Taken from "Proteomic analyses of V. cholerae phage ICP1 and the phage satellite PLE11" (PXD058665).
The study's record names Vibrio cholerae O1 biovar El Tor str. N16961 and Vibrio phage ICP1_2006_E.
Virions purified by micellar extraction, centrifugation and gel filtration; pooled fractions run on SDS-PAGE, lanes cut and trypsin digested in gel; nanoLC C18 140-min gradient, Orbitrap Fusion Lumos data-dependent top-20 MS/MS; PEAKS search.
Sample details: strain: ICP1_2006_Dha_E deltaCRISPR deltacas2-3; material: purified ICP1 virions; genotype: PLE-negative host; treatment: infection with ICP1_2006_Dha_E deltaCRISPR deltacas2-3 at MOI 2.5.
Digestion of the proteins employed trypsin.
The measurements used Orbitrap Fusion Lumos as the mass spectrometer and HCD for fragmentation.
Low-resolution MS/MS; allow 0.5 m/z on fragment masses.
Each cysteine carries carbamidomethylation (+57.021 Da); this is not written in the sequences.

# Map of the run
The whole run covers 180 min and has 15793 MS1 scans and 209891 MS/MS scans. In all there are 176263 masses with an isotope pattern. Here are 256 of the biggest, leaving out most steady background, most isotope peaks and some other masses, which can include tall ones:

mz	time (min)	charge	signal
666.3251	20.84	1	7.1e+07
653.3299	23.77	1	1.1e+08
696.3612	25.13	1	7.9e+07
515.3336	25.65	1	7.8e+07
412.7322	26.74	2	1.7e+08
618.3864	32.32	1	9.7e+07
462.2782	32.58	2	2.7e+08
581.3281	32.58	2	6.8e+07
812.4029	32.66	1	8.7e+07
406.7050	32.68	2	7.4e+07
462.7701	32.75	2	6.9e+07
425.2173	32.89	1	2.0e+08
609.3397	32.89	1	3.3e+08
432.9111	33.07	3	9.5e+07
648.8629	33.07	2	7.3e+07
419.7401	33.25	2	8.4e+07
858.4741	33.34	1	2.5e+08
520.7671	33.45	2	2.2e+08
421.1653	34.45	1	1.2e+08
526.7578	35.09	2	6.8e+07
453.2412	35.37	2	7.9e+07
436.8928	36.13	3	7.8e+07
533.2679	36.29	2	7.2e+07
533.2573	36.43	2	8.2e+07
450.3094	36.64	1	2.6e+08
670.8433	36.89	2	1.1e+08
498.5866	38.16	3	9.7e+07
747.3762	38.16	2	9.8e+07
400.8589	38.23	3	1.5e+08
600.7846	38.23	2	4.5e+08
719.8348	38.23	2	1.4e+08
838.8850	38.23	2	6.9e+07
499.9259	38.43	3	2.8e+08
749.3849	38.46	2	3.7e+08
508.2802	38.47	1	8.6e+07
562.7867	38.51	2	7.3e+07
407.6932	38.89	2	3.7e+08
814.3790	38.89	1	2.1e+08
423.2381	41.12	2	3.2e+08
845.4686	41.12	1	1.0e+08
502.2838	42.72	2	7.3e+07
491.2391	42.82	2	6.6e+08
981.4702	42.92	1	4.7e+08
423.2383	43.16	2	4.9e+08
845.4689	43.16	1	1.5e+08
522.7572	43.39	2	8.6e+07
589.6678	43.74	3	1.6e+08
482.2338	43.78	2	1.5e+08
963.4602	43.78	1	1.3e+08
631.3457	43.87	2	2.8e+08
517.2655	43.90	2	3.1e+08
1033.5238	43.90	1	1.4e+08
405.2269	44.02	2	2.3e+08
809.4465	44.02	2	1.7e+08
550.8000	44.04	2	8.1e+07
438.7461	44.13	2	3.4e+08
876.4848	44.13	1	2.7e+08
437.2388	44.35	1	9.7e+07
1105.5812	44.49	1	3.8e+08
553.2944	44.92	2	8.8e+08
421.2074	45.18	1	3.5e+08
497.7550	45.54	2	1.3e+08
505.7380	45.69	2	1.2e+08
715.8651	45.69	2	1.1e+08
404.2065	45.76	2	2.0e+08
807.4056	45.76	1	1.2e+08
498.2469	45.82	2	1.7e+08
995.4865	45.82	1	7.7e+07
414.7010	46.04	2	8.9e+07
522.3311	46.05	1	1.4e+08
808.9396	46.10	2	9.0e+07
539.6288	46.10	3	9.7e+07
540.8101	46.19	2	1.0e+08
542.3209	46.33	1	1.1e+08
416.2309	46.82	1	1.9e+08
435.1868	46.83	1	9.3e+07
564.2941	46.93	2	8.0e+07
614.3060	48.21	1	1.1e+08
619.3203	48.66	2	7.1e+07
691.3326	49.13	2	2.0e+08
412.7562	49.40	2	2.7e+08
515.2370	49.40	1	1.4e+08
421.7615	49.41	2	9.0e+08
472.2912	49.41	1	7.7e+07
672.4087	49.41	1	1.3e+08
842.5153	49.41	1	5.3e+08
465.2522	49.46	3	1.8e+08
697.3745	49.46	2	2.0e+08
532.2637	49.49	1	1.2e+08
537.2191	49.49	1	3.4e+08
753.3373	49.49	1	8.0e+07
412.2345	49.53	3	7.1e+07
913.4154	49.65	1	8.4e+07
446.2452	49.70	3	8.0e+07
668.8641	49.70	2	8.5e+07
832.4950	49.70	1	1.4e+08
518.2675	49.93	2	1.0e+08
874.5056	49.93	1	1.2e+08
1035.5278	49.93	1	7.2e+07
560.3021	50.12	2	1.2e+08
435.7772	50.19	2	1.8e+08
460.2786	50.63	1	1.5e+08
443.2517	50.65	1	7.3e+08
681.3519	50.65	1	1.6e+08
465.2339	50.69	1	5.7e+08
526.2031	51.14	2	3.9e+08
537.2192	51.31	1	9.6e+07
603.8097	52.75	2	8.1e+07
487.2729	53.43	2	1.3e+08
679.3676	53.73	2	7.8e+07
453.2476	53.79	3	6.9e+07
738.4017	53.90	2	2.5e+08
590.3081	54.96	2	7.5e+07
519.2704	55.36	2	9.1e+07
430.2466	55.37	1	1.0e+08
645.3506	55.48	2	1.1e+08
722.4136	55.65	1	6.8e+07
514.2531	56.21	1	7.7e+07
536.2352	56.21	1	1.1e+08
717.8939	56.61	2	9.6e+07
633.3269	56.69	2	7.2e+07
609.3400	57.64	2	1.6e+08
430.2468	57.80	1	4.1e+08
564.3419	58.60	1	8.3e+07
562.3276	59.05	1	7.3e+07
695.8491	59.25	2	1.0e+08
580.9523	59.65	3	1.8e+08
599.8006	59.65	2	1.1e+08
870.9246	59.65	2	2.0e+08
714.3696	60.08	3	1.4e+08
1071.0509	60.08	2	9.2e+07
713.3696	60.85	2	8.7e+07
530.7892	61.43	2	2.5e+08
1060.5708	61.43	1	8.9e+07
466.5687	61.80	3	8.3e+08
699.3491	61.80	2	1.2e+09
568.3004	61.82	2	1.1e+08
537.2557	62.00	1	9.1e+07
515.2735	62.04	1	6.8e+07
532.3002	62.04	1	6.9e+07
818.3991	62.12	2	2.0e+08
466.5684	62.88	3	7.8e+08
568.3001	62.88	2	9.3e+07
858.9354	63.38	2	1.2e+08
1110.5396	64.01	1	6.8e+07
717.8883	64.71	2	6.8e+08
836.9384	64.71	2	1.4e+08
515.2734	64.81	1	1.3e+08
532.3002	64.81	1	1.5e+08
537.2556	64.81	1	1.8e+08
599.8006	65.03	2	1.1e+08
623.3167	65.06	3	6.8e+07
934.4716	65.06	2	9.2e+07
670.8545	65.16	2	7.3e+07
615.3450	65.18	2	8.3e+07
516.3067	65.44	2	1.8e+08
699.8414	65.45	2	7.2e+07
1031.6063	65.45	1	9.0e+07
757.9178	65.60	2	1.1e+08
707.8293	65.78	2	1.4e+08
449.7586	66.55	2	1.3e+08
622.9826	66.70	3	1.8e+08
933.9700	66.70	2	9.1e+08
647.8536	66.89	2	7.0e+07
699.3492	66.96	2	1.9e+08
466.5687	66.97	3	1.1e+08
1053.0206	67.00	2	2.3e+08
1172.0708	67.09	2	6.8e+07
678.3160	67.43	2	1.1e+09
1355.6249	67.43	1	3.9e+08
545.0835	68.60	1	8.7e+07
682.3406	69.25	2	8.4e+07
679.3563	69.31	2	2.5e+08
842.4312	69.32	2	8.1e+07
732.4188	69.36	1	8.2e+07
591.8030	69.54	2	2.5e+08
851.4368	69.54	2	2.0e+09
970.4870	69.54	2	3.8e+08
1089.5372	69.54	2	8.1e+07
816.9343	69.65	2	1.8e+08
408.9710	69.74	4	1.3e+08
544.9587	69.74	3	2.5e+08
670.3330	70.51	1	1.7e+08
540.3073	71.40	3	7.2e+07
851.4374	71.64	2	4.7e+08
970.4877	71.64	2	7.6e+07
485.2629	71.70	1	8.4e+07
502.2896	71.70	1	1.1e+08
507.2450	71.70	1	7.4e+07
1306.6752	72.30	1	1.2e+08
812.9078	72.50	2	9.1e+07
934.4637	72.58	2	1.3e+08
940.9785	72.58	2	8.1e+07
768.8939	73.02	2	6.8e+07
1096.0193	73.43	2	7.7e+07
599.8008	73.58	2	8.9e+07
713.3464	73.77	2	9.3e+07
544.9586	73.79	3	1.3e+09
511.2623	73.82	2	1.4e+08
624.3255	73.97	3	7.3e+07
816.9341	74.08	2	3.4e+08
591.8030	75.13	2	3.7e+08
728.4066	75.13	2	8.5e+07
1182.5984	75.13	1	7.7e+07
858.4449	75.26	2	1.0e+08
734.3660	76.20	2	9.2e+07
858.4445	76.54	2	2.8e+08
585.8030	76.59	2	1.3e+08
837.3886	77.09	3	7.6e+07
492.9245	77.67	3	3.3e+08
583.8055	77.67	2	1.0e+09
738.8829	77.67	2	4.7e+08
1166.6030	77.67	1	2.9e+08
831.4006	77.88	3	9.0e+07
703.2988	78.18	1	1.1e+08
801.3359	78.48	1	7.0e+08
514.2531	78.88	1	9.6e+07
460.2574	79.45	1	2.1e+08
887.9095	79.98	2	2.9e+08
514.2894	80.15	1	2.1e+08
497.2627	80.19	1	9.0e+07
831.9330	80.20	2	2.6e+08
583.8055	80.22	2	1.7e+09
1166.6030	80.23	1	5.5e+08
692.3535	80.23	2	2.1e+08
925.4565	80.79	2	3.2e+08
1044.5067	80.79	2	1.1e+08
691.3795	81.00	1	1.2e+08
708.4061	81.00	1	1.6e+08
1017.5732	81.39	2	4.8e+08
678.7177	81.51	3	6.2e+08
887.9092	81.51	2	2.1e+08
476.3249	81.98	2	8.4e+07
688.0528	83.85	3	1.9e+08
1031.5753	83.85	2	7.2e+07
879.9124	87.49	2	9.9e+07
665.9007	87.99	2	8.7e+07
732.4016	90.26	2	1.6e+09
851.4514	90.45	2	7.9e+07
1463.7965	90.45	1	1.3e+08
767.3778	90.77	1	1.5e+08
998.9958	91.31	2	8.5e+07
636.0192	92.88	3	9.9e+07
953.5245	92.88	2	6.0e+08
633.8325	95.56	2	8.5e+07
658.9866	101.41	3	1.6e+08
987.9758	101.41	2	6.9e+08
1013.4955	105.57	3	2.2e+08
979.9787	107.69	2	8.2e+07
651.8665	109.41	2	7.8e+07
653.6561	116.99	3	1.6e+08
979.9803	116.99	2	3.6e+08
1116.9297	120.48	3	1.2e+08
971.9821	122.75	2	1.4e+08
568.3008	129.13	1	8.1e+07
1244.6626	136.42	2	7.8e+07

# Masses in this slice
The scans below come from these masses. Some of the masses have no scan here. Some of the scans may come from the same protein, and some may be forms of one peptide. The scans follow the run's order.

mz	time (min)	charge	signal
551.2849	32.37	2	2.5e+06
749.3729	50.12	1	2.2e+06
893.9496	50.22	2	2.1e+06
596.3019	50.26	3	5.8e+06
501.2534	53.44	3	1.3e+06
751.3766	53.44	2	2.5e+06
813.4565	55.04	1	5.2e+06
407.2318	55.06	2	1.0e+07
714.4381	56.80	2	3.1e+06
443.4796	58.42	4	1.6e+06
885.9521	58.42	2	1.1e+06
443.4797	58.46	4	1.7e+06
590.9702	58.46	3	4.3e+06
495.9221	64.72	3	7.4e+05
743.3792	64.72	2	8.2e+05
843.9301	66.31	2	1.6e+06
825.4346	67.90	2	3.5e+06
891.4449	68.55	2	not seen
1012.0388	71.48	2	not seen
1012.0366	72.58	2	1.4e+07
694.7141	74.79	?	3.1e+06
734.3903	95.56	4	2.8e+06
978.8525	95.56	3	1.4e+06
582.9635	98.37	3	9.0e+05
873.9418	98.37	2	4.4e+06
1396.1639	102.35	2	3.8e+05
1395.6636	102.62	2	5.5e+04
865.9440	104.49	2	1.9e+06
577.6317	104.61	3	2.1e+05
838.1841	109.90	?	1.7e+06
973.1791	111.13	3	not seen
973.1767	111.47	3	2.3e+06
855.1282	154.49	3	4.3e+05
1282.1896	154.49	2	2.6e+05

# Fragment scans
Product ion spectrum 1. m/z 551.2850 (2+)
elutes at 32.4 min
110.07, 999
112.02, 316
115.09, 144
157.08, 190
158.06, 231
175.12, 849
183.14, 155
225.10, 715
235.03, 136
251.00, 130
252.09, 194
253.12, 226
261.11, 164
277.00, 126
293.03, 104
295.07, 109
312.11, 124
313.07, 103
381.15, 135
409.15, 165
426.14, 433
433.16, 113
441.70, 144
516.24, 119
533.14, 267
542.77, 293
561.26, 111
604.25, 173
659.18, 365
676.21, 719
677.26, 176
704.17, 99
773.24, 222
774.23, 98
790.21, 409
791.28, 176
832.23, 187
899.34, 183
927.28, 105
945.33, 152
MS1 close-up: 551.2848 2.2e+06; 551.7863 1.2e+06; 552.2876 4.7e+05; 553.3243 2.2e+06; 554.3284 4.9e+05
Labelled peaks: [(175.12, "y1"), (312.11, "y2"), (426.14, "y3"), (704.17, "y5"), (832.23, "y6"), (945.33, "y7"), (561.26, "b4"), (676.21, "b5"), (790.21, "b6"), (927.28, "b7"), (157.08, "y1-H2O"), (158.06, "y1-NH3"), (295.07, "y2-NH3"), (409.15, "y3-NH3"), (252.09, "b2-H2O"), (253.12, "b2-NH3"), (381.15, "b3-NH3"), (659.18, "b5-NH3"), (773.24, "b6-NH3"), (899.34, "a7"), (110.07, "imm. H"), (677.26, "b5 13C"), (774.23, "b6-NH3 13C"), (791.28, "b6 13C")]
Proposed sequence: RIQYDNHR
Confidence in the match: confident
Protein: Uncharacterized protein ORF85 (ORF85, F1D1A7, Vibrio phage ICP1)

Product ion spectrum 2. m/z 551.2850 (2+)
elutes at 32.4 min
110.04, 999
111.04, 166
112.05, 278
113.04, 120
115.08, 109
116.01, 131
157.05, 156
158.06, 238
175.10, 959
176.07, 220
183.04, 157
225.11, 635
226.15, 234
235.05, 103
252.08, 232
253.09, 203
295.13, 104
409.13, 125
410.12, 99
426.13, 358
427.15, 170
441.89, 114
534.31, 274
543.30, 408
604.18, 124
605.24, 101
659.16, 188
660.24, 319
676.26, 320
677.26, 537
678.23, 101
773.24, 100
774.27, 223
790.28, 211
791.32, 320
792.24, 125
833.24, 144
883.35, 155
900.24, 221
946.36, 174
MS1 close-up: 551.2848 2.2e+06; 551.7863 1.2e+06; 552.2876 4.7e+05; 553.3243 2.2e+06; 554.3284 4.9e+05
Same precursor as scan 1 and at about the same time. Recurring here: scan 1's b5, b6, y1 and y3.
Labelled peaks: [(175.10, "y1"), (426.13, "y3"), (676.26, "b5"), (790.28, "b6"), (157.05, "y1-H2O"), (158.06, "y1-NH3"), (295.13, "y2-NH3"), (409.13, "y3-NH3"), (252.08, "b2-H2O"), (659.16, "b5-NH3"), (773.24, "b6-NH3"), (110.04, "imm. H")]
Proposed sequence: RIQYDNHR
Confidence in the match: fairly confident
Protein: Uncharacterized protein ORF85 (ORF85, F1D1A7, Vibrio phage ICP1)

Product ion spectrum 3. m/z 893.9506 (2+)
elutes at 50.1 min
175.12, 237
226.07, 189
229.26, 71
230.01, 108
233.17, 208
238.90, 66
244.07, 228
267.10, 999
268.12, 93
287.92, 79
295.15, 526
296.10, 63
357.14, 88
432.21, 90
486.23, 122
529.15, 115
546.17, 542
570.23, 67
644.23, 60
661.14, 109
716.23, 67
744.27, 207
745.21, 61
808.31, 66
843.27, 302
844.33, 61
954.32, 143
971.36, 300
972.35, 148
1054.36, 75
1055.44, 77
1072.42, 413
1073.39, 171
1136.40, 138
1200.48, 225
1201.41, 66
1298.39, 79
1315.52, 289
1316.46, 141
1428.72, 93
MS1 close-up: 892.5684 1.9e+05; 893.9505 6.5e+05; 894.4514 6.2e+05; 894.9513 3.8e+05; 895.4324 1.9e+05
Labelled peaks: [(175.12, "y1"), (432.21, "y3"), (546.17, "y4"), (661.14, "y5"), (808.31, "y6"), (1136.40, "y9"), (295.15, "b2"), (529.15, "y4-NH3"), (644.23, "y5-NH3"), (267.10, "a2")]
Proposed sequence: FFIDKTQVM[Oxidation]DNKER
Confidence in the match: confident
Protein: Uncharacterized protein ORF85 (ORF85, F1D1A7, Vibrio phage ICP1)

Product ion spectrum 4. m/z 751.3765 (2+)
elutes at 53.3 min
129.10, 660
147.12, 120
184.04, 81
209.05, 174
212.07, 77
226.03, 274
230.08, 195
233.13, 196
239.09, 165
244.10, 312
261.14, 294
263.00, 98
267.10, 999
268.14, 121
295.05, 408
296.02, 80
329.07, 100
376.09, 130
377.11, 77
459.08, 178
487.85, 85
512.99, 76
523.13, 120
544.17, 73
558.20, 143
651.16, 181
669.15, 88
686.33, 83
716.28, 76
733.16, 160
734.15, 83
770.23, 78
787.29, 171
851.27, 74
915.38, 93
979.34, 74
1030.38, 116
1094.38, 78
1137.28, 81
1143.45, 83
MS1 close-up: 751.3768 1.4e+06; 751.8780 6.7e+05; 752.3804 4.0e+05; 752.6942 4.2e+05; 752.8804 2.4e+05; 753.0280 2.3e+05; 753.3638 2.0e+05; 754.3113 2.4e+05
Relative to scan 3, the neutral mass is about 285.15 Da lighter. Shared peaks include that scan's b2. Shifted by that mass: that scan's y3 to 147.12 (y1 here), y4 to 261.14 (y2 here), y5 to 376.09 (y3 here), y9 to 851.27 (y7 here).
Labelled peaks: [(147.12, "y1"), (261.14, "y2"), (376.09, "y3"), (851.27, "y7"), (1094.38, "y9"), (295.05, "b2"), (651.16, "b5"), (129.10, "y1-H2O"), (244.10, "y2-NH3"), (733.16, "y6-NH3"), (267.10, "a2"), (523.13, "y4 or b4"), (734.15, "y6-NH3 13C")]
Proposed sequence: FFIDKTQVM[Oxidation]DNK
Confidence in the match: confident
Protein: Uncharacterized protein ORF85 (ORF85, F1D1A7, Vibrio phage ICP1)

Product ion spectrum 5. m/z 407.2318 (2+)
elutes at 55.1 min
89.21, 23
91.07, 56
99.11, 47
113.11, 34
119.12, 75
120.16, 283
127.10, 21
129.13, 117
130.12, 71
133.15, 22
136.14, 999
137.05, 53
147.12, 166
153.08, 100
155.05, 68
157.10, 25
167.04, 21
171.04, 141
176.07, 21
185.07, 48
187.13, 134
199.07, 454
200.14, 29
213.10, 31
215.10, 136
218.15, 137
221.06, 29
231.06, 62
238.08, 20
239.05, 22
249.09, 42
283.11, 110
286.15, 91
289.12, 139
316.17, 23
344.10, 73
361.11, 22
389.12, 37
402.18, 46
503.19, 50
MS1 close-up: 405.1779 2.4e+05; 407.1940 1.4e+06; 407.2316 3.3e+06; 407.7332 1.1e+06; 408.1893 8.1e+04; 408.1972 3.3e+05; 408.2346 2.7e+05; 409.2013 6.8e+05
Labelled peaks: [(147.12, "y1"), (218.15, "y2"), (289.12, "y3"), (402.18, "y4"), (503.19, "y5"), (129.13, "y1-H2O"), (283.11, "a2"), (120.16, "imm. F")]
Proposed sequence: YFTLAAK
Confidence in the match: confident
Protein: Uncharacterized protein ORF85 (ORF85, F1D1A7, Vibrio phage ICP1)

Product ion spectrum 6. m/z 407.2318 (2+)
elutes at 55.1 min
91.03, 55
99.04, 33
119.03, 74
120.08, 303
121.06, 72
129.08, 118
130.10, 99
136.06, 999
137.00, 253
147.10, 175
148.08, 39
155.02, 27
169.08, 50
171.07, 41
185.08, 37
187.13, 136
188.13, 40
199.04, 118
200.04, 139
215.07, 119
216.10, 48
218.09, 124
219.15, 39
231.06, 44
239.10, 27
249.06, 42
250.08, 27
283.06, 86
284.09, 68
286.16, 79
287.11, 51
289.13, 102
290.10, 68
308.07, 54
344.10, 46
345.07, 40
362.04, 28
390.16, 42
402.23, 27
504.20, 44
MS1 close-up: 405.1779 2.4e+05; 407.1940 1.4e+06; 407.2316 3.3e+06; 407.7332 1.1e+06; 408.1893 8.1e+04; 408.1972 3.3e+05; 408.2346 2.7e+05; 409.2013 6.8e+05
Same precursor as scan 5 and at about the same time. The peaks in common include that scan's y1, y2, y3 and y4.
Labelled peaks: [(147.10, "y1"), (218.09, "y2"), (289.13, "y3"), (402.23, "y4"), (129.08, "y1-H2O"), (200.04, "y2-H2O"), (283.06, "a2"), (120.08, "imm. F")]
Proposed sequence: YFTLAAK
Confidence in the match: fairly confident
Protein: Uncharacterized protein ORF85 (ORF85, F1D1A7, Vibrio phage ICP1)

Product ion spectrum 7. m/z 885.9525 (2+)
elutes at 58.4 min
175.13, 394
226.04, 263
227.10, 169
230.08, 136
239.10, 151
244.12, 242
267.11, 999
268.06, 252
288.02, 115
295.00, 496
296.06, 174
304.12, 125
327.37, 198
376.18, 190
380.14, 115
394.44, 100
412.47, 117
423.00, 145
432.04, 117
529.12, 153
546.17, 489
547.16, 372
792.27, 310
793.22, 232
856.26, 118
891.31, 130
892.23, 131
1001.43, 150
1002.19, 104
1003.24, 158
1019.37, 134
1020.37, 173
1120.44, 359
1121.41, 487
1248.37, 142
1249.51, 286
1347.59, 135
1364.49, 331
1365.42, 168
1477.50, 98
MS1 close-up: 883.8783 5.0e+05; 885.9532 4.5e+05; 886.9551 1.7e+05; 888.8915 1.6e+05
Relative to scan 3, this peptide measures about 16.00 Da lighter. Recurring here: that scan's b2, y1, y3 and y4. Moved by the same mass: that scan's y6 to 792.27, y9 to 1120.44.
Labelled peaks: [(175.13, "y1"), (304.12, "y2"), (432.04, "y3"), (546.17, "y4"), (792.27, "y6"), (891.31, "y7"), (1019.37, "y8"), (1120.44, "y9"), (295.00, "b2"), (529.12, "y4-NH3"), (1001.43, "y8-H2O"), (267.11, "a2"), (380.14, "a3")]
Proposed sequence: FFIDKTQVMDNKER
Confidence in the match: confident
Protein: Uncharacterized protein ORF85 (ORF85, F1D1A7, Vibrio phage ICP1)

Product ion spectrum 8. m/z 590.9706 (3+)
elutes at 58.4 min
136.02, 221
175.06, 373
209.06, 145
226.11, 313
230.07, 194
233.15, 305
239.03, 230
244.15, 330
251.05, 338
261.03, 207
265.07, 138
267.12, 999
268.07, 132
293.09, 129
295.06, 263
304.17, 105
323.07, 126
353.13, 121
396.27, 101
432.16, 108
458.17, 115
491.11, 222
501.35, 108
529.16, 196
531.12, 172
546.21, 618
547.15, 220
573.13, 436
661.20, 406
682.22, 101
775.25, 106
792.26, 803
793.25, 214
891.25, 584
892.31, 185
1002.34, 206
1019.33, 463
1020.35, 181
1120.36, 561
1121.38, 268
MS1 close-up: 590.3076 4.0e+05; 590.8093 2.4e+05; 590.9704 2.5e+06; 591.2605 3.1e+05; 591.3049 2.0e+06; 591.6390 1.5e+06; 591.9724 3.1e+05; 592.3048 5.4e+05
The same neutral mass as scan 7, in a different charge state and at about the same time. Shared peaks include scan 7's y1, y2, y3, y4, y6, y7, y8 and y9.
Labelled peaks: [(175.06, "y1"), (304.17, "y2"), (432.16, "y3"), (546.21, "y4"), (661.20, "y5"), (792.26, "y6"), (891.25, "y7"), (1019.33, "y8"), (1120.36, "y9"), (682.22, "y11++"), (295.06, "b2"), (529.16, "y4-NH3"), (775.25, "y6-NH3"), (1002.34, "y8-NH3"), (501.35, "y8-H2O++"), (267.12, "a2"), (547.15, "y4 13C"), (793.25, "y6 13C"), (892.31, "y7 13C"), (1020.35, "y8 13C"), (1121.38, "y9 13C")]
Proposed sequence: FFIDKTQVMDNKER
Confidence in the match: confident
Protein: Uncharacterized protein ORF85 (ORF85, F1D1A7, Vibrio phage ICP1)

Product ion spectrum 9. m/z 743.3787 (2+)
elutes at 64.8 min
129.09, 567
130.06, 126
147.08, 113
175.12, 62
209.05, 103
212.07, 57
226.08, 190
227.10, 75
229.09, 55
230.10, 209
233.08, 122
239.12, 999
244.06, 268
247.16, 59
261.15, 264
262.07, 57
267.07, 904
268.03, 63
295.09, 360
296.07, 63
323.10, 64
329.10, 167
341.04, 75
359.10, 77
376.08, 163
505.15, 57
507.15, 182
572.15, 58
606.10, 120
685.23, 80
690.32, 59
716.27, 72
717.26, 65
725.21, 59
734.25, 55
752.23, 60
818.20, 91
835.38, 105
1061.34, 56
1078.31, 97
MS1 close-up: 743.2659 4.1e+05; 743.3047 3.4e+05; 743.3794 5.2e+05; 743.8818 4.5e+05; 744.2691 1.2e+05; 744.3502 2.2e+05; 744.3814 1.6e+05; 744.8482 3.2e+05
Relative to scan 4, the neutral mass is about 16.00 Da lighter. The peaks in common include that scan's b2, y1, y2 and y3. Moved by the same mass: scan 4's y7 to 835.38, y9 to 1078.31.
Labelled peaks: [(147.08, "y1"), (261.15, "y2"), (376.08, "y3"), (507.15, "y4"), (606.10, "y5"), (835.38, "y7"), (1078.31, "y9"), (295.09, "b2"), (752.23, "b6"), (129.09, "y1-H2O"), (244.06, "y2-NH3"), (359.10, "y3-NH3"), (716.27, "y6-H2O"), (1061.34, "y9-NH3"), (505.15, "b4-H2O"), (267.07, "a2")]
Proposed sequence: FFIDKTQVMDNK
Confidence in the match: confident
Protein: Uncharacterized protein ORF85 (ORF85, F1D1A7, Vibrio phage ICP1)

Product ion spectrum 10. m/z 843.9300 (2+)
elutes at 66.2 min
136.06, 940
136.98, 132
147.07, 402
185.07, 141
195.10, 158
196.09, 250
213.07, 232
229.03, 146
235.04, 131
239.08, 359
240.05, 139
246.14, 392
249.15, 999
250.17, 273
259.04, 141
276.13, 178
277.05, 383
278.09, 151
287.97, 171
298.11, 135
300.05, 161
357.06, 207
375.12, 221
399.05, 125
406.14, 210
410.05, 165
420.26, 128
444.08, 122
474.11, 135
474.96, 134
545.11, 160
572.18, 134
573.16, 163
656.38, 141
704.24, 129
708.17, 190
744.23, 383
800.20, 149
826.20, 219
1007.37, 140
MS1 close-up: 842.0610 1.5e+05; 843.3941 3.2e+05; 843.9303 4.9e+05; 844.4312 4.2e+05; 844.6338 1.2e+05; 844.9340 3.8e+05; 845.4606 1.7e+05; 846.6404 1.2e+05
Labelled peaks: [(147.07, "y1"), (246.14, "y2"), (375.12, "y3"), (474.11, "y4"), (545.11, "y5"), (708.17, "y6"), (277.05, "b2"), (406.14, "b3"), (229.03, "y2-NH3"), (357.06, "y3-H2O"), (259.04, "b2-H2O"), (249.15, "a2")]
Proposed sequence: YIEM[Oxidation]QGGALYAVEVK
Confidence in the match: confident
Protein: Uncharacterized protein ORF85 (ORF85, F1D1A7, Vibrio phage ICP1)

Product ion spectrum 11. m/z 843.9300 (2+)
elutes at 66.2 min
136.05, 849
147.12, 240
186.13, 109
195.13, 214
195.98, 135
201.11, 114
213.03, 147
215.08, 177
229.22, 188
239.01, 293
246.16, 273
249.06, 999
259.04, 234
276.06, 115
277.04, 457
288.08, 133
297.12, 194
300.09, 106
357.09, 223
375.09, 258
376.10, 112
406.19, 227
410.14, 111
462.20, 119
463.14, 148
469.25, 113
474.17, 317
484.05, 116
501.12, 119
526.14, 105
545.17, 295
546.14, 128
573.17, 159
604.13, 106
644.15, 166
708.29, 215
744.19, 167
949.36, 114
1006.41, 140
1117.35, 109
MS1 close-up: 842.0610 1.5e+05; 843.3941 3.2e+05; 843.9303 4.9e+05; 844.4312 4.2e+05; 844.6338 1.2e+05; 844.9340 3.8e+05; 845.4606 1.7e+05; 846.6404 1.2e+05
The same precursor as scan 10 and at about the same time. Recurring here: that scan's b2, b3, y1, y2, y3, y4, y5 and y6.
Labelled peaks: [(147.12, "y1"), (246.16, "y2"), (375.09, "y3"), (474.17, "y4"), (545.17, "y5"), (708.29, "y6"), (949.36, "y9"), (1006.41, "y10"), (277.04, "b2"), (406.19, "b3"), (357.09, "y3-H2O"), (259.04, "b2-H2O"), (249.06, "a2"), (546.14, "y5 13C")]
Proposed sequence: YIEM[Oxidation]QGGALYAVEVK
Confidence in the match: confident
Protein: Uncharacterized protein ORF85 (ORF85, F1D1A7, Vibrio phage ICP1)

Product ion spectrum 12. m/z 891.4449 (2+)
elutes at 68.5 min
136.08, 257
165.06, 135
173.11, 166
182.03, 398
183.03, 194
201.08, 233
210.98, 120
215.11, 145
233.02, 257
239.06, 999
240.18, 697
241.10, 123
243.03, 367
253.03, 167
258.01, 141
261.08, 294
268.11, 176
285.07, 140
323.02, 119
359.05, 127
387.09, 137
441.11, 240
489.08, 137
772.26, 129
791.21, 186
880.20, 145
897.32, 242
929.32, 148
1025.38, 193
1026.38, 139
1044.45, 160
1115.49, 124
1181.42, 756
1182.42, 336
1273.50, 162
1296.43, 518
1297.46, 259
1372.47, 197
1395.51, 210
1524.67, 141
Labelled peaks: [(182.03, "y1"), (253.03, "y2"), (897.32, "y7"), (1025.38, "y8"), (1181.42, "y10"), (1296.43, "y11"), (1395.51, "y12"), (1524.67, "y13"), (258.01, "b3"), (387.09, "b4"), (880.20, "y7-NH3"), (359.05, "a4"), (1273.50, "a12"), (136.08, "imm. Y"), (1026.38, "y8 13C"), (1182.42, "y10 13C"), (1297.46, "y11 13C")]
Proposed sequence: GSIEVDGVQRPYVEAY
Confidence in the match: confident
Protein: Uncharacterized protein ORF85 (ORF85, F1D1A7, Vibrio phage ICP1)

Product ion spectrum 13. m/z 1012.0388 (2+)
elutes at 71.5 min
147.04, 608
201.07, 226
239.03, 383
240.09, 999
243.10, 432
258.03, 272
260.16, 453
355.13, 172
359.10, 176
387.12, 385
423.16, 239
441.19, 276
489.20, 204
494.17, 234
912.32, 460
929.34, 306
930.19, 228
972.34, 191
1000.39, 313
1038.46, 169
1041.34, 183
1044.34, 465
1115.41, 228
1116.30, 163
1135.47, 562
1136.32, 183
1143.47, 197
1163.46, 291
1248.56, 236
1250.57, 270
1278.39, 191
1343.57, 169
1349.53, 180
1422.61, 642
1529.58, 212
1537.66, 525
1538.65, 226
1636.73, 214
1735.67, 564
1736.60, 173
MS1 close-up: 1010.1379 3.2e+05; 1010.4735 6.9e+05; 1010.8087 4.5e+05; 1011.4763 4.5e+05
Against scan 12, this peptide measures about 241.19 Da heavier. Recurring here: scan 12's b3 and b4. Moved by the same mass: scan 12's y1 to 423.16 (y3 here), y2 to 494.17 (y4 here), y10 to 1422.61 (y12 here), y11 to 1537.66 (y13 here), y12 to 1636.73 (y14 here).
Labelled peaks: [(147.04, "y1"), (260.16, "y2"), (423.16, "y3"), (494.17, "y4"), (1422.61, "y12"), (1537.66, "y13"), (1636.73, "y14"), (258.03, "b3"), (387.12, "b4"), (1041.34, "b10"), (1529.58, "b14"), (243.10, "y2-NH3"), (1248.56, "y10-H2O"), (240.09, "b3-H2O"), (359.10, "a4"), (1538.65, "y13 13C")]
Proposed sequence: GSIEVDGVQRPYVEAYIK
Confidence in the match: confident
Protein: Uncharacterized protein ORF85 (ORF85, F1D1A7, Vibrio phage ICP1)

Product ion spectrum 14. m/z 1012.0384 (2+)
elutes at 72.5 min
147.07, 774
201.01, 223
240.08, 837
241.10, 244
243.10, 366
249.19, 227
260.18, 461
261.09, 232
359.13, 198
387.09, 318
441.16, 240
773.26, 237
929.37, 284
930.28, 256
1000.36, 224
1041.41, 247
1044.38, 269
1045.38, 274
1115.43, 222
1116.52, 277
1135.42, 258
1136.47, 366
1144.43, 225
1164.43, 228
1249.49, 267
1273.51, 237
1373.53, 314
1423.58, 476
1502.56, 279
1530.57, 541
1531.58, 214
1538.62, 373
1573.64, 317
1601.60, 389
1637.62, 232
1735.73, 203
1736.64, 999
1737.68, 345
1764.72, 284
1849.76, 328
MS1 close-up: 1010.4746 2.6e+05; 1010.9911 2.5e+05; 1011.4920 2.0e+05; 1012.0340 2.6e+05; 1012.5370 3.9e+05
The same precursor as scan 13. Recurring here: scan 13's b4, b10, y1 and y2.
Labelled peaks: [(147.07, "y1"), (260.18, "y2"), (387.09, "b4"), (1041.41, "b10"), (243.10, "y2-NH3"), (1249.49, "y10-NH3"), (240.08, "b3-H2O"), (359.13, "a4"), (1273.51, "a12"), (1735.73, "a16")]
Proposed sequence: GSIEVDGVQRPYVEAYIK
Confidence in the match: tentative
Protein: Uncharacterized protein ORF85 (ORF85, F1D1A7, Vibrio phage ICP1), if the peptide is right

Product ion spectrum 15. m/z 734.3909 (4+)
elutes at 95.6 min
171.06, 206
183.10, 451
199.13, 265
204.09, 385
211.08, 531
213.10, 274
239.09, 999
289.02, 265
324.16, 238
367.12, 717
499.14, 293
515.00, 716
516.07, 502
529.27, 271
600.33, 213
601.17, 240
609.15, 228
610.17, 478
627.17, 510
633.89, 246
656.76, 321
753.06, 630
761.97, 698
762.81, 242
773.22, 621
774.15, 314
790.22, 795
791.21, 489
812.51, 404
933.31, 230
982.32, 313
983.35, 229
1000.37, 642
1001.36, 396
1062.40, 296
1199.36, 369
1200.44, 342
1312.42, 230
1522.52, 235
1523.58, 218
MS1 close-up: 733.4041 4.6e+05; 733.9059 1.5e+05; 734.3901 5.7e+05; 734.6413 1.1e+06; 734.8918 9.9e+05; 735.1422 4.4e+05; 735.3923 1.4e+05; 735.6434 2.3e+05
Labelled peaks: [(204.09, "y2"), (367.12, "y3"), (933.31, "y8"), (1062.40, "y9"), (1199.36, "y10"), (600.33, "y10++"), (1312.42, "y11"), (761.97, "y13++"), (812.51, "y14++"), (499.14, "b4"), (627.17, "b5"), (790.22, "b6"), (1000.37, "b8"), (609.15, "b5-H2O"), (610.17, "b5-NH3"), (773.22, "b6-NH3"), (774.15, "b6-NH3 13C"), (791.21, "b6 13C"), (1001.36, "b8 13C"), (1200.44, "y10 13C")]
Proposed sequence: QPICQYPLIVVTPILHEEHNSVYGK
Confidence in the match: confident
Protein: Uncharacterized protein ORF85 (ORF85, F1D1A7, Vibrio phage ICP1)

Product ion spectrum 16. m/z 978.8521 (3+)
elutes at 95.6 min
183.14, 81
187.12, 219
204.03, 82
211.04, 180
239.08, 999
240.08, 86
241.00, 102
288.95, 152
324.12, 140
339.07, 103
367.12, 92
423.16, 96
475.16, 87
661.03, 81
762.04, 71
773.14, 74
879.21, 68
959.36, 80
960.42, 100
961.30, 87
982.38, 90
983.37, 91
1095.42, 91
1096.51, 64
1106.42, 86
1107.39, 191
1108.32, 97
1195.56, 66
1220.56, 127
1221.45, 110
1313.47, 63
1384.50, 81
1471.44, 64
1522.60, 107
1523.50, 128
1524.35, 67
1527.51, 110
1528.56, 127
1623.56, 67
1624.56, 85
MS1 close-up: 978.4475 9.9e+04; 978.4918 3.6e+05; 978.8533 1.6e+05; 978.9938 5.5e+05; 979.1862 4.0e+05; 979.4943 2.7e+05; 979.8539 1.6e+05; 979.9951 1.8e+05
The same neutral mass as scan 15, in a different charge state and at about the same time. The peaks in common include that scan's y2, y3 and y13++.
Labelled peaks: [(204.03, "y2"), (367.12, "y3"), (1522.60, "y13"), (762.04, "y13++"), (1623.56, "y14"), (339.07, "b3"), (187.12, "y2-NH3"), (773.14, "b6-NH3"), (982.38, "b8-H2O"), (983.37, "b8-NH3"), (1095.42, "b9-H2O"), (1195.56, "b10-NH3"), (959.36, "y17-NH3++ or y17-H2O++")]
Proposed sequence: QPICQYPLIVVTPILHEEHNSVYGK
Confidence in the match: tentative
Protein: Uncharacterized protein ORF85 (ORF85, F1D1A7, Vibrio phage ICP1), if the peptide is right

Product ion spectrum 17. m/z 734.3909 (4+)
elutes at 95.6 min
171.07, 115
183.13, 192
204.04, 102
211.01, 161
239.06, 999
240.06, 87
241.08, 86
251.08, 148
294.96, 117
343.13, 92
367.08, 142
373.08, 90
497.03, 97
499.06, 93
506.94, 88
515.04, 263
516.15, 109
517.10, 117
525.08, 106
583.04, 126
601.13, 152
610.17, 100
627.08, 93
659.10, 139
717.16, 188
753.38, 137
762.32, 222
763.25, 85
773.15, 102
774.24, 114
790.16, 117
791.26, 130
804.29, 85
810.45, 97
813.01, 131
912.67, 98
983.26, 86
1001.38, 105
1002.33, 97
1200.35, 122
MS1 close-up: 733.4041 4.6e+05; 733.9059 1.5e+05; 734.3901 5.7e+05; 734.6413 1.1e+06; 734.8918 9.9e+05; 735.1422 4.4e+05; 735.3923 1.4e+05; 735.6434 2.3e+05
Same precursor as scan 15 and at about the same time. Shared peaks include that scan's b4, b5, b6, y2 and y3.
Labelled peaks: [(204.04, "y2"), (367.08, "y3"), (804.29, "y7"), (499.06, "b4"), (627.08, "b5"), (790.16, "b6"), (1001.38, "b17++"), (610.17, "b5-NH3"), (773.15, "b6-NH3"), (762.32, "y13++ or a6")]
Proposed sequence: QPICQYPLIVVTPILHEEHNSVYGK
Confidence in the match: fairly confident
Protein: Uncharacterized protein ORF85 (ORF85, F1D1A7, Vibrio phage ICP1)

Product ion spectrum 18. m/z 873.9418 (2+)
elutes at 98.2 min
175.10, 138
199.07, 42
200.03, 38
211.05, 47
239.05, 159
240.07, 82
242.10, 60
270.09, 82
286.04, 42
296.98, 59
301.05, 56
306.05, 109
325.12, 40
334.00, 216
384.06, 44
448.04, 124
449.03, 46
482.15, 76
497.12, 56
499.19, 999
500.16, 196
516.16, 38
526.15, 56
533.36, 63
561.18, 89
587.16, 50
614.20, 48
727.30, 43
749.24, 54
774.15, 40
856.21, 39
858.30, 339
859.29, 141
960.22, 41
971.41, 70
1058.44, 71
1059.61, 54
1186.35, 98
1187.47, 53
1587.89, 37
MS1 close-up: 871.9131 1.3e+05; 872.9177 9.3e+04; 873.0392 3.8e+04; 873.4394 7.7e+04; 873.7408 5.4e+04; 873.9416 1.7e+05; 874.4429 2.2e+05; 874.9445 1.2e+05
Labelled peaks: [(175.10, "y1"), (499.19, "y4"), (614.20, "y5"), (858.30, "y7"), (971.41, "y8"), (1058.44, "y9"), (1186.35, "y10"), (334.00, "b2"), (448.04, "b3"), (561.18, "b4"), (286.04, "y2-NH3"), (384.06, "y3-H2O"), (482.15, "y4-NH3"), (306.05, "a2"), (449.03, "b3 13C"), (500.16, "y4 13C"), (859.29, "y7 13C"), (1059.61, "y9 13C"), (1187.47, "y10 13C")]
Proposed sequence: M[Oxidation]WNIQSIPFDPVQR
Confidence in the match: confident
Protein: Uncharacterized protein ORF85 (ORF85, F1D1A7, Vibrio phage ICP1)

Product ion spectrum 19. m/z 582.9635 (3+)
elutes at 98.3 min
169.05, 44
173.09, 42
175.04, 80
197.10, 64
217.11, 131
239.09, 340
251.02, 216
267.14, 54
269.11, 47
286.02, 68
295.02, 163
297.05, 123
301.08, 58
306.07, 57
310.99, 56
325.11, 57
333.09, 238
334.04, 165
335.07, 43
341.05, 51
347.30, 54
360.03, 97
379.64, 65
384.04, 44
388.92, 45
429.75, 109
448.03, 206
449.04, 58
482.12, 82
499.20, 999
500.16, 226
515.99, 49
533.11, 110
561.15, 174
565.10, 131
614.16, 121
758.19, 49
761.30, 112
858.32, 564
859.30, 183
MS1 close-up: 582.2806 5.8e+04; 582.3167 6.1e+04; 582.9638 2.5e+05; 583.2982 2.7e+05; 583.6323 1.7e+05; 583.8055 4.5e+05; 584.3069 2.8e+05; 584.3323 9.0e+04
The same neutral mass as scan 18, at another charge and at about the same time. Recurring here: that scan's b3, b4, y1, y4, y5 and y7.
Labelled peaks: [(175.04, "y1"), (499.20, "y4"), (614.16, "y5"), (761.30, "y6"), (858.32, "y7"), (429.75, "y7++"), (448.03, "b3"), (561.15, "b4"), (286.02, "y2-NH3"), (482.12, "y4-NH3"), (758.19, "b6-H2O"), (306.07, "a2"), (449.04, "b3 13C"), (500.16, "y4 13C"), (859.30, "y7 13C")]
Proposed sequence: M[Oxidation]WNIQSIPFDPVQR
Confidence in the match: confident
Protein: Uncharacterized protein ORF85 (ORF85, F1D1A7, Vibrio phage ICP1)

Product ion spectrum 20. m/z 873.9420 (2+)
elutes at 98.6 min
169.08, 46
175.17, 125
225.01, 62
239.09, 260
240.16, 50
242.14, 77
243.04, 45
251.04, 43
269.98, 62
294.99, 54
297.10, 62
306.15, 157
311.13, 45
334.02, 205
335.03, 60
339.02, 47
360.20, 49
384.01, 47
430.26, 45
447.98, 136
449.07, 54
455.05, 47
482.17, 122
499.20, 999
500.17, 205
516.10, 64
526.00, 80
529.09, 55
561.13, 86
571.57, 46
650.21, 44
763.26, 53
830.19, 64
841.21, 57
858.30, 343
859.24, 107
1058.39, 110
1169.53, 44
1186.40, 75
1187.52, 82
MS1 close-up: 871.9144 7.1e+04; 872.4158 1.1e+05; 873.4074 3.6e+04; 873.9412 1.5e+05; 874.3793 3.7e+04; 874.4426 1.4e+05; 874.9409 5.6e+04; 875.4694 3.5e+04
The same precursor as scan 18 and at about the same time. Recurring here: scan 18's b2, b3, b4, y1, y4, y7, y9 and y10.
Labelled peaks: [(175.17, "y1"), (499.20, "y4"), (858.30, "y7"), (1058.39, "y9"), (1186.40, "y10"), (650.21, "y11++"), (334.02, "b2"), (447.98, "b3"), (561.13, "b4"), (482.17, "y4-NH3"), (841.21, "y7-NH3"), (1169.53, "y10-NH3"), (306.15, "a2"), (449.07, "b3 13C"), (500.17, "y4 13C"), (859.24, "y7 13C")]
Proposed sequence: M[Oxidation]WNIQSIPFDPVQR
Confidence in the match: confident
Protein: Uncharacterized protein ORF85 (ORF85, F1D1A7, Vibrio phage ICP1)

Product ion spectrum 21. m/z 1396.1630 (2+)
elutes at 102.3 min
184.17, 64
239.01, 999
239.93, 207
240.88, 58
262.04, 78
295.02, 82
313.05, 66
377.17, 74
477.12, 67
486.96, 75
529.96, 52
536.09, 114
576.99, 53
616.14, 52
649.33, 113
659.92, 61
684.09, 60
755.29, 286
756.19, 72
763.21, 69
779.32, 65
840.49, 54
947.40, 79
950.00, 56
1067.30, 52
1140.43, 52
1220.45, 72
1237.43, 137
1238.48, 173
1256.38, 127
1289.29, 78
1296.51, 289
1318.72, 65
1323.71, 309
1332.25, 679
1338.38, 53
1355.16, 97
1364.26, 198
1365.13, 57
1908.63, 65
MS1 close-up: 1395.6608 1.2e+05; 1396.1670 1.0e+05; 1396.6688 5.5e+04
Labelled peaks: [(536.09, "y4"), (649.33, "y5"), (1140.43, "y10"), (1237.43, "y11"), (377.17, "b3"), (1067.30, "b9"), (1220.45, "y11-NH3"), (262.04, "a2"), (684.09, "a6")]
Proposed sequence: CESGDYQQVLTN[Deamidated]GTPSAGYILNQFK
Confidence in the match: tentative
Also possible: CESGDYQQVLTNGTPSAGYILNQFK selected as M+1 (doubtful)
The 1 Da shift has two readings: isotope or deamidation.
Protein: Uncharacterized protein ORF85 (ORF85, F1D1A7, Vibrio phage ICP1)

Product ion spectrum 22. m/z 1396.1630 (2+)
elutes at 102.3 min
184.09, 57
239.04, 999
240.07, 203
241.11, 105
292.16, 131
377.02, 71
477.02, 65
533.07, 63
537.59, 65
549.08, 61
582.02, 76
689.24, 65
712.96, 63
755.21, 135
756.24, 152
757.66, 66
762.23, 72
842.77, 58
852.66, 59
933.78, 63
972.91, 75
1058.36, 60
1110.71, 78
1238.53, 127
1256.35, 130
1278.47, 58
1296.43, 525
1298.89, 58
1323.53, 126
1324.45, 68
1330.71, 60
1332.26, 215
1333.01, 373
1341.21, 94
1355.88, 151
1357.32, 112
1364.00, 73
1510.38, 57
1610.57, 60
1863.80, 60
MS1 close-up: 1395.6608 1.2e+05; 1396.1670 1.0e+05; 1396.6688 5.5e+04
Labelled peaks: no ion series assigned
Proposed sequence: no reliable match

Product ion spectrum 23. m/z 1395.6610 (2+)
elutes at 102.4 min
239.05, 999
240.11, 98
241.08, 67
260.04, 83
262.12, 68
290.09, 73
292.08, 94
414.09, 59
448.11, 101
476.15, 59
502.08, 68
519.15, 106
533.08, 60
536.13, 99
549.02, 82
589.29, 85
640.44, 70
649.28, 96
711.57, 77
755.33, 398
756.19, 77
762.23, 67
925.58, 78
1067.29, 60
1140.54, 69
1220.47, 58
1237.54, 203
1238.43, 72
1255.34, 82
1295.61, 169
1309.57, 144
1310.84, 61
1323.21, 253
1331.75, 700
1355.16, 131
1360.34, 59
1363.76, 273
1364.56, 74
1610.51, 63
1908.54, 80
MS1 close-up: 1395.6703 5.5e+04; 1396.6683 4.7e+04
Labelled peaks: [(536.13, "y4"), (649.28, "y5"), (762.23, "y6"), (925.58, "y7"), (1140.54, "y10"), (1237.54, "y11"), (755.33, "y14++"), (1610.51, "y15"), (290.09, "b2"), (549.02, "b5"), (1067.29, "b9"), (519.15, "y4-NH3"), (1220.47, "y11-NH3"), (262.12, "a2"), (1238.43, "y11 13C")]
Proposed sequence: CESGDYQQVLTNGTPSAGYILNQFK
Confidence in the match: fairly confident
Protein: Uncharacterized protein ORF85 (ORF85, F1D1A7, Vibrio phage ICP1)

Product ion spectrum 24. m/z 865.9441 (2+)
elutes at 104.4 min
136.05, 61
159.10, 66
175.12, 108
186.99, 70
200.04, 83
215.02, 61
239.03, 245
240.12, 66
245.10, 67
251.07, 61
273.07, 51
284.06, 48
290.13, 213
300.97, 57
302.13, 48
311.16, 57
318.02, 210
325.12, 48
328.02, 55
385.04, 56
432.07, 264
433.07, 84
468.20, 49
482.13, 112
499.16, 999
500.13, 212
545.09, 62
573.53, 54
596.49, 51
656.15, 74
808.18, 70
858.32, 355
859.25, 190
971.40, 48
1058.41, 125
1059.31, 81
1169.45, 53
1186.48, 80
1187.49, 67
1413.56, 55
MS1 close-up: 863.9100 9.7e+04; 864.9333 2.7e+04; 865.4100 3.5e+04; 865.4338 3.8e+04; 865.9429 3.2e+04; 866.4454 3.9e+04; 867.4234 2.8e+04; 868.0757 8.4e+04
Relative to scan 19, the neutral mass is about 16.00 Da lighter. Recurring here: that scan's y1, y4 and y7. Shifted by that mass: scan 19's b3 to 432.07, b4 to 545.09.
Labelled peaks: [(175.12, "y1"), (499.16, "y4"), (858.32, "y7"), (971.40, "y8"), (1058.41, "y9"), (1186.48, "y10"), (1413.56, "y12"), (318.02, "b2"), (432.07, "b3"), (545.09, "b4"), (385.04, "y3-NH3"), (482.13, "y4-NH3"), (1169.45, "y10-NH3"), (300.97, "b2-NH3"), (656.15, "b5-NH3"), (290.13, "a2"), (159.10, "imm. W"), (433.07, "b3 13C"), (500.13, "y4 13C"), (859.25, "y7 13C"), (1059.31, "y9 13C"), (1187.49, "y10 13C")]
Proposed sequence: MWNIQSIPFDPVQR
Confidence in the match: confident
Protein: Uncharacterized protein ORF85 (ORF85, F1D1A7, Vibrio phage ICP1)

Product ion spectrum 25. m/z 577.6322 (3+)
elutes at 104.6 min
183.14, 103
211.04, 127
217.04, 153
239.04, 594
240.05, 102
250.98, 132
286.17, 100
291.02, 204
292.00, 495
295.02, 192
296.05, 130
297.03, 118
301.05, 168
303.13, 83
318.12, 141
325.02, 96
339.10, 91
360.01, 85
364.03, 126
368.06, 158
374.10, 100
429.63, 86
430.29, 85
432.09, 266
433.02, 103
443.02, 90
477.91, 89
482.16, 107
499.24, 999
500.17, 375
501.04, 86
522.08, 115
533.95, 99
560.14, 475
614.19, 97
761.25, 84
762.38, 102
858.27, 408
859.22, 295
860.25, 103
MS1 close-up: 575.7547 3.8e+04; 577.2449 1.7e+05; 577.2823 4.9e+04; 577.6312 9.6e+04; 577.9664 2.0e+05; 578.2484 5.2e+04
Same neutral mass as scan 24, in a different charge state and at about the same time. The peaks in common include that scan's b2, b3, y4 and y7.
Labelled peaks: [(303.13, "y2"), (499.24, "y4"), (614.19, "y5"), (761.25, "y6"), (858.27, "y7"), (429.63, "y7++"), (318.12, "b2"), (432.09, "b3"), (286.17, "y2-NH3"), (482.16, "y4-NH3"), (433.02, "b3 13C"), (500.17, "y4 13C")]
Proposed sequence: MWNIQSIPFDPVQR
Confidence in the match: confident
Protein: Uncharacterized protein ORF85 (ORF85, F1D1A7, Vibrio phage ICP1)

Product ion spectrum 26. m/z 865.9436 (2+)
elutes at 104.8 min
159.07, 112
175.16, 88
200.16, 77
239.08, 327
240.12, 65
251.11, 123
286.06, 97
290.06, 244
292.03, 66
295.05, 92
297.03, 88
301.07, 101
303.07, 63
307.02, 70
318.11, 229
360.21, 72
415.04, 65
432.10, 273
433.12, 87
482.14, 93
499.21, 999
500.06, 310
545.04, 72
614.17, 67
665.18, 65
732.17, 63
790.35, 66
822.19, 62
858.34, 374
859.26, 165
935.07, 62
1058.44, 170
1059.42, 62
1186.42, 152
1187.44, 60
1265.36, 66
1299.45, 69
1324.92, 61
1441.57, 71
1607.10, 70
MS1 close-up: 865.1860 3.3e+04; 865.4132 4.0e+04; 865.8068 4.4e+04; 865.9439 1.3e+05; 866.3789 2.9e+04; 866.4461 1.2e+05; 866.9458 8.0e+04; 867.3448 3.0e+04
The same precursor as scan 24 and at about the same time. The peaks in common include that scan's b2, b3, b4, y1, y4, y7, y9 and y10.
Labelled peaks: [(175.16, "y1"), (303.07, "y2"), (499.21, "y4"), (614.17, "y5"), (858.34, "y7"), (1058.44, "y9"), (1186.42, "y10"), (1299.45, "y11"), (318.11, "b2"), (432.10, "b3"), (545.04, "b4"), (286.06, "y2-NH3"), (482.14, "y4-NH3"), (301.07, "b2-NH3"), (415.04, "b3-NH3"), (290.06, "a2"), (732.17, "a6"), (159.07, "imm. W"), (433.12, "b3 13C"), (500.06, "y4 13C"), (859.26, "y7 13C"), (1059.42, "y9 13C"), (1187.44, "y10 13C")]
Proposed sequence: MWNIQSIPFDPVQR
Confidence in the match: confident
Protein: Uncharacterized protein ORF85 (ORF85, F1D1A7, Vibrio phage ICP1)

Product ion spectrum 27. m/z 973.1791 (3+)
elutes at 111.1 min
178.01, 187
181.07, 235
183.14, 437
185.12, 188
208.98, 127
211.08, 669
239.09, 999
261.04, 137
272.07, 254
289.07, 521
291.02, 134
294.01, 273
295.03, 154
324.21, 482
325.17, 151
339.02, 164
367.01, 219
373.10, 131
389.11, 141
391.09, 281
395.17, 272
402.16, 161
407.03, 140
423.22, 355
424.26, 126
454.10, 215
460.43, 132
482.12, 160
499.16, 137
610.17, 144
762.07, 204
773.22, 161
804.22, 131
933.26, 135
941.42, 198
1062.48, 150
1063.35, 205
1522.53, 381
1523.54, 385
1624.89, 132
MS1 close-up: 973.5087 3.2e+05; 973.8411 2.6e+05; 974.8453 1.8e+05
Compared with scan 15, the neutral mass is about 17.02 Da lighter. Shared peaks include that scan's y3, y8, y9 and y13++. Shifted by that mass: scan 15's b4 to 482.12, b5 to 610.17, b6 to 773.22.
Labelled peaks: [(367.01, "y3"), (804.22, "y7"), (933.26, "y8"), (1062.48, "y9"), (1522.53, "y13"), (762.07, "y13++"), (208.98, "b2"), (482.12, "b4"), (610.17, "b5"), (773.22, "b6"), (181.07, "a2"), (294.01, "a3"), (454.10, "a4"), (1523.54, "y13 13C")]
Proposed sequence: [Gln->pyro-Glu]-QPICQYPLIVVTPILHEEHNSVYGK
Confidence in the match: fairly confident
Protein: Uncharacterized protein ORF85 (ORF85, F1D1A7, Vibrio phage ICP1)

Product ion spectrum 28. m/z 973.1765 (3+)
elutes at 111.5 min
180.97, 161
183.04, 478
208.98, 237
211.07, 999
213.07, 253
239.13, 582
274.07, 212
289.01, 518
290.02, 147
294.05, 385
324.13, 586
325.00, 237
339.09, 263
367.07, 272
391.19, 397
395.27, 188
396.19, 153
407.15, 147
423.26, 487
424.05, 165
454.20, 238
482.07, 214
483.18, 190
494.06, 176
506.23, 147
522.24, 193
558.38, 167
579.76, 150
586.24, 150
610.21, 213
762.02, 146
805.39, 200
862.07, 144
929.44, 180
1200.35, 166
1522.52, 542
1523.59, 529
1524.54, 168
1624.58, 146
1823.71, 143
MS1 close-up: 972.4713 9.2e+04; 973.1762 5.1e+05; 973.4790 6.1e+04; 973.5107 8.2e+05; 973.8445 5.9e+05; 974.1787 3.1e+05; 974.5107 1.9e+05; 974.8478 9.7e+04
Same precursor as scan 27 and at about the same time. Shared peaks include that scan's b2, b4, b5, y3, y13 and y13++.
Labelled peaks: [(367.07, "y3"), (1522.52, "y13"), (762.02, "y13++"), (862.07, "y15++"), (208.98, "b2"), (482.07, "b4"), (610.21, "b5"), (180.97, "a2"), (294.05, "a3"), (454.20, "a4"), (1523.59, "y13 13C")]
Proposed sequence: [Gln->pyro-Glu]-QPICQYPLIVVTPILHEEHNSVYGK
Confidence in the match: fairly confident
Protein: Uncharacterized protein ORF85 (ORF85, F1D1A7, Vibrio phage ICP1)

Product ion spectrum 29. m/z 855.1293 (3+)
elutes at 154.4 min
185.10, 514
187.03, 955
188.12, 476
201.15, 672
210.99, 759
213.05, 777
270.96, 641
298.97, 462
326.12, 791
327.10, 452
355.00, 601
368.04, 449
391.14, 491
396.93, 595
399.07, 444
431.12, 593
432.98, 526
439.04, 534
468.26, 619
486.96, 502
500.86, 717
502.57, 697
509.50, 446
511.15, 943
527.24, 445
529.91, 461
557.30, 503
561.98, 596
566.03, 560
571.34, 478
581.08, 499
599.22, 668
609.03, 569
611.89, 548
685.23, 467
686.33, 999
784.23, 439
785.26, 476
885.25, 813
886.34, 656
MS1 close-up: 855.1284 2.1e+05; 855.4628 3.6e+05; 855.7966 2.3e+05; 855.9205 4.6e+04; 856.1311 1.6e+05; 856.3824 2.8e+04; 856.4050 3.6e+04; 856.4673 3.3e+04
Labelled peaks: [(396.93, "y3"), (511.15, "y4"), (685.23, "y6"), (784.23, "y7"), (885.25, "y8"), (599.22, "b6"), (785.26, "b8"), (187.03, "a2")]
Proposed sequence: TIAEAIGEVVPDLLGSLTVSSNSYK
Confidence in the match: fairly confident
Protein: Uncharacterized protein ORF85 (ORF85, F1D1A7, Vibrio phage ICP1)

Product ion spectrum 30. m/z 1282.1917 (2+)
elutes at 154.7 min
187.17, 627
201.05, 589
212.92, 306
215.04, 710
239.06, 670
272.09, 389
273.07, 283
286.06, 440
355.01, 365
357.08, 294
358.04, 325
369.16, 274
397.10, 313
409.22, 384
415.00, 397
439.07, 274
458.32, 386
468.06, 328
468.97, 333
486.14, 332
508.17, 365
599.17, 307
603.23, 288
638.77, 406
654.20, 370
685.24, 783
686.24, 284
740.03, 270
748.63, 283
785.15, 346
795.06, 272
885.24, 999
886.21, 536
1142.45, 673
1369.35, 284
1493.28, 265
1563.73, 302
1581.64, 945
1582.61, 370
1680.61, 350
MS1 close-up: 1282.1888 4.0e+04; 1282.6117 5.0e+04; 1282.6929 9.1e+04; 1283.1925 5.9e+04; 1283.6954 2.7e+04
Same neutral mass as scan 29, at another charge and at about the same time. Recurring here: that scan's b6, b8, y3, y6 and y8.
Labelled peaks: [(397.10, "y3"), (685.24, "y6"), (885.24, "y8"), (1142.45, "y11"), (215.04, "b2"), (286.06, "b3"), (415.00, "b4"), (486.14, "b5"), (599.17, "b6"), (785.15, "b8"), (468.06, "b5-H2O"), (187.17, "a2"), (686.24, "y6 13C"), (886.21, "y8 13C")]
Proposed sequence: TIAEAIGEVVPDLLGSLTVSSNSYK
Confidence in the match: fairly confident
Protein: Uncharacterized protein ORF85 (ORF85, F1D1A7, Vibrio phage ICP1)

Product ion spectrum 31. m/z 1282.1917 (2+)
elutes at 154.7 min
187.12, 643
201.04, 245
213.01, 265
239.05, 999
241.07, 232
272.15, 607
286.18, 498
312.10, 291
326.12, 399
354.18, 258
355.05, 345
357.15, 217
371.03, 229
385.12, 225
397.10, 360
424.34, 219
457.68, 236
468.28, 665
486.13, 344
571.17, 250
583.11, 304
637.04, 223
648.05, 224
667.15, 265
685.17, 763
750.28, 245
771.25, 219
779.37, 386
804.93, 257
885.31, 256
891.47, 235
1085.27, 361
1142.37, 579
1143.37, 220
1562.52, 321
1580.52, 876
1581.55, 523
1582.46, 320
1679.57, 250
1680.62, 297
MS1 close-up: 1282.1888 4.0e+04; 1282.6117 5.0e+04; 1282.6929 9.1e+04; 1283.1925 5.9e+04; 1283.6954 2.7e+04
Same precursor as scan 30 and at about the same time. Shared peaks include scan 30's b3, b5, y3, y6, y8 and y11.
Labelled peaks: [(397.10, "y3"), (685.17, "y6"), (885.31, "y8"), (1085.27, "y10"), (1142.37, "y11"), (1580.52, "y15"), (1679.57, "y16"), (286.18, "b3"), (486.13, "b5"), (667.15, "y6-H2O"), (468.28, "b5-H2O"), (187.12, "a2"), (571.17, "a6"), (1143.37, "y11 13C"), (1581.55, "y15 13C"), (1680.62, "y16 13C")]
Proposed sequence: TIAEAIGEVVPDLLGSLTVSSNSYK
Confidence in the match: fairly confident
Protein: Uncharacterized protein ORF85 (ORF85, F1D1A7, Vibrio phage ICP1)

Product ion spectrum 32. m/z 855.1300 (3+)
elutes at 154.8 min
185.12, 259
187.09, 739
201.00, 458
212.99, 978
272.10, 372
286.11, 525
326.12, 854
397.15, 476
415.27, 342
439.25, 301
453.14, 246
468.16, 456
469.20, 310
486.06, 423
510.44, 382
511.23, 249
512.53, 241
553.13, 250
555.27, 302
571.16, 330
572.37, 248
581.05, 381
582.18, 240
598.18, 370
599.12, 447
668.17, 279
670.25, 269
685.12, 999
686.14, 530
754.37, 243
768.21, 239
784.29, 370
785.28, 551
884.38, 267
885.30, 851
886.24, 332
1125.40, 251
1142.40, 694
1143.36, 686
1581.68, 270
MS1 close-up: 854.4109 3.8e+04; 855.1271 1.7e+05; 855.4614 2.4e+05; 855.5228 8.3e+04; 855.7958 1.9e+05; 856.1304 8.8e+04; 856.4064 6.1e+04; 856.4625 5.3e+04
Same neutral mass as scan 30, at another charge and at about the same time. The peaks in common include that scan's b4, b5, b6, b8, y3, y6, y8 and y11.
Labelled peaks: [(397.15, "y3"), (598.18, "y5"), (685.12, "y6"), (784.29, "y7"), (885.30, "y8"), (1142.40, "y11"), (286.11, "b3"), (415.27, "b4"), (486.06, "b5"), (599.12, "b6"), (785.28, "b8"), (884.38, "b9"), (668.17, "y6-NH3"), (1125.40, "y11-NH3"), (468.16, "b5-H2O"), (768.21, "b8-NH3"), (187.09, "a2"), (686.14, "y6 13C"), (886.24, "y8 13C")]
Proposed sequence: TIAEAIGEVVPDLLGSLTVSSNSYK
Confidence in the match: confident
Protein: Uncharacterized protein ORF85 (ORF85, F1D1A7, Vibrio phage ICP1)

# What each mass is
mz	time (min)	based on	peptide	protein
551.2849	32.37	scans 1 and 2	RIQYDNHR	ORF85
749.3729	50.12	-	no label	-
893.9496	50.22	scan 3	FFIDKTQVM[Oxidation]DNKER	ORF85
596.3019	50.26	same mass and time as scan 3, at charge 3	FFIDKTQVM[Oxidation]DNKER	ORF85
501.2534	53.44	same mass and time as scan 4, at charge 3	FFIDKTQVM[Oxidation]DNK	ORF85
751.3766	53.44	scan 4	FFIDKTQVM[Oxidation]DNK	ORF85
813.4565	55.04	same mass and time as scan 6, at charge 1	YFTLAAK	ORF85
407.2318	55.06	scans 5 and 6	YFTLAAK	ORF85
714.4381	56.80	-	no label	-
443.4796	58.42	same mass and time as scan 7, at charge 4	FFIDKTQVMDNKER	ORF85
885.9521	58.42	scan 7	FFIDKTQVMDNKER	ORF85
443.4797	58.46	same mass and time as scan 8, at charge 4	FFIDKTQVMDNKER	ORF85
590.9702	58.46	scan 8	FFIDKTQVMDNKER	ORF85
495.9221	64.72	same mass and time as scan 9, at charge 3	FFIDKTQVMDNK	ORF85
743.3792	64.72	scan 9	FFIDKTQVMDNK	ORF85
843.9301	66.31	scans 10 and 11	YIEM[Oxidation]QGGALYAVEVK	ORF85
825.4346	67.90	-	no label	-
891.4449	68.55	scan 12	GSIEVDGVQRPYVEAY	ORF85
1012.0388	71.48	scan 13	GSIEVDGVQRPYVEAYIK	ORF85
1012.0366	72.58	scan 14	GSIEVDGVQRPYVEAYIK (uncertain)	ORF85, if the peptide is right
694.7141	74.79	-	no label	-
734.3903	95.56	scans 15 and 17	QPICQYPLIVVTPILHEEHNSVYGK	ORF85
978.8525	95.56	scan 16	QPICQYPLIVVTPILHEEHNSVYGK (uncertain)	ORF85, if the peptide is right
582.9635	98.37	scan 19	M[Oxidation]WNIQSIPFDPVQR	ORF85
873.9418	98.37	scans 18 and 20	M[Oxidation]WNIQSIPFDPVQR	ORF85
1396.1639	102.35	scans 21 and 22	CESGDYQQVLTN[Deamidated]GTPSAGYILNQFK (uncertain)	ORF85
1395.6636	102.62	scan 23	CESGDYQQVLTNGTPSAGYILNQFK	ORF85
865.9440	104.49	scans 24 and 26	MWNIQSIPFDPVQR	ORF85
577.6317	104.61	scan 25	MWNIQSIPFDPVQR	ORF85
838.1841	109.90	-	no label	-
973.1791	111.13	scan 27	[Gln->pyro-Glu]-QPICQYPLIVVTPILHEEHNSVYGK	ORF85
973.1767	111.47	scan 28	[Gln->pyro-Glu]-QPICQYPLIVVTPILHEEHNSVYGK	ORF85
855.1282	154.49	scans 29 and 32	TIAEAIGEVVPDLLGSLTVSSNSYK	ORF85
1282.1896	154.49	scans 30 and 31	TIAEAIGEVVPDLLGSLTVSSNSYK	ORF85

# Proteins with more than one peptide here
- Scans 1, 2, 3, 4, 5, 6, 7, 8, 9, 10, 11, 12, 13, 15, 17, 18, 19, 20, 21, 23, 24, 25, 26, 27, 28, 29, 30, 31 and 32: 11 peptides of Uncharacterized protein ORF85 (ORF85, F1D1A7, Vibrio phage ICP1). These scans cover residues 1-14, 17-41, 115-121, 159-201, 208-232, 234-241, 285-299 and 303-316 of its 325 residues. Scans 14 and 16 may belong here too.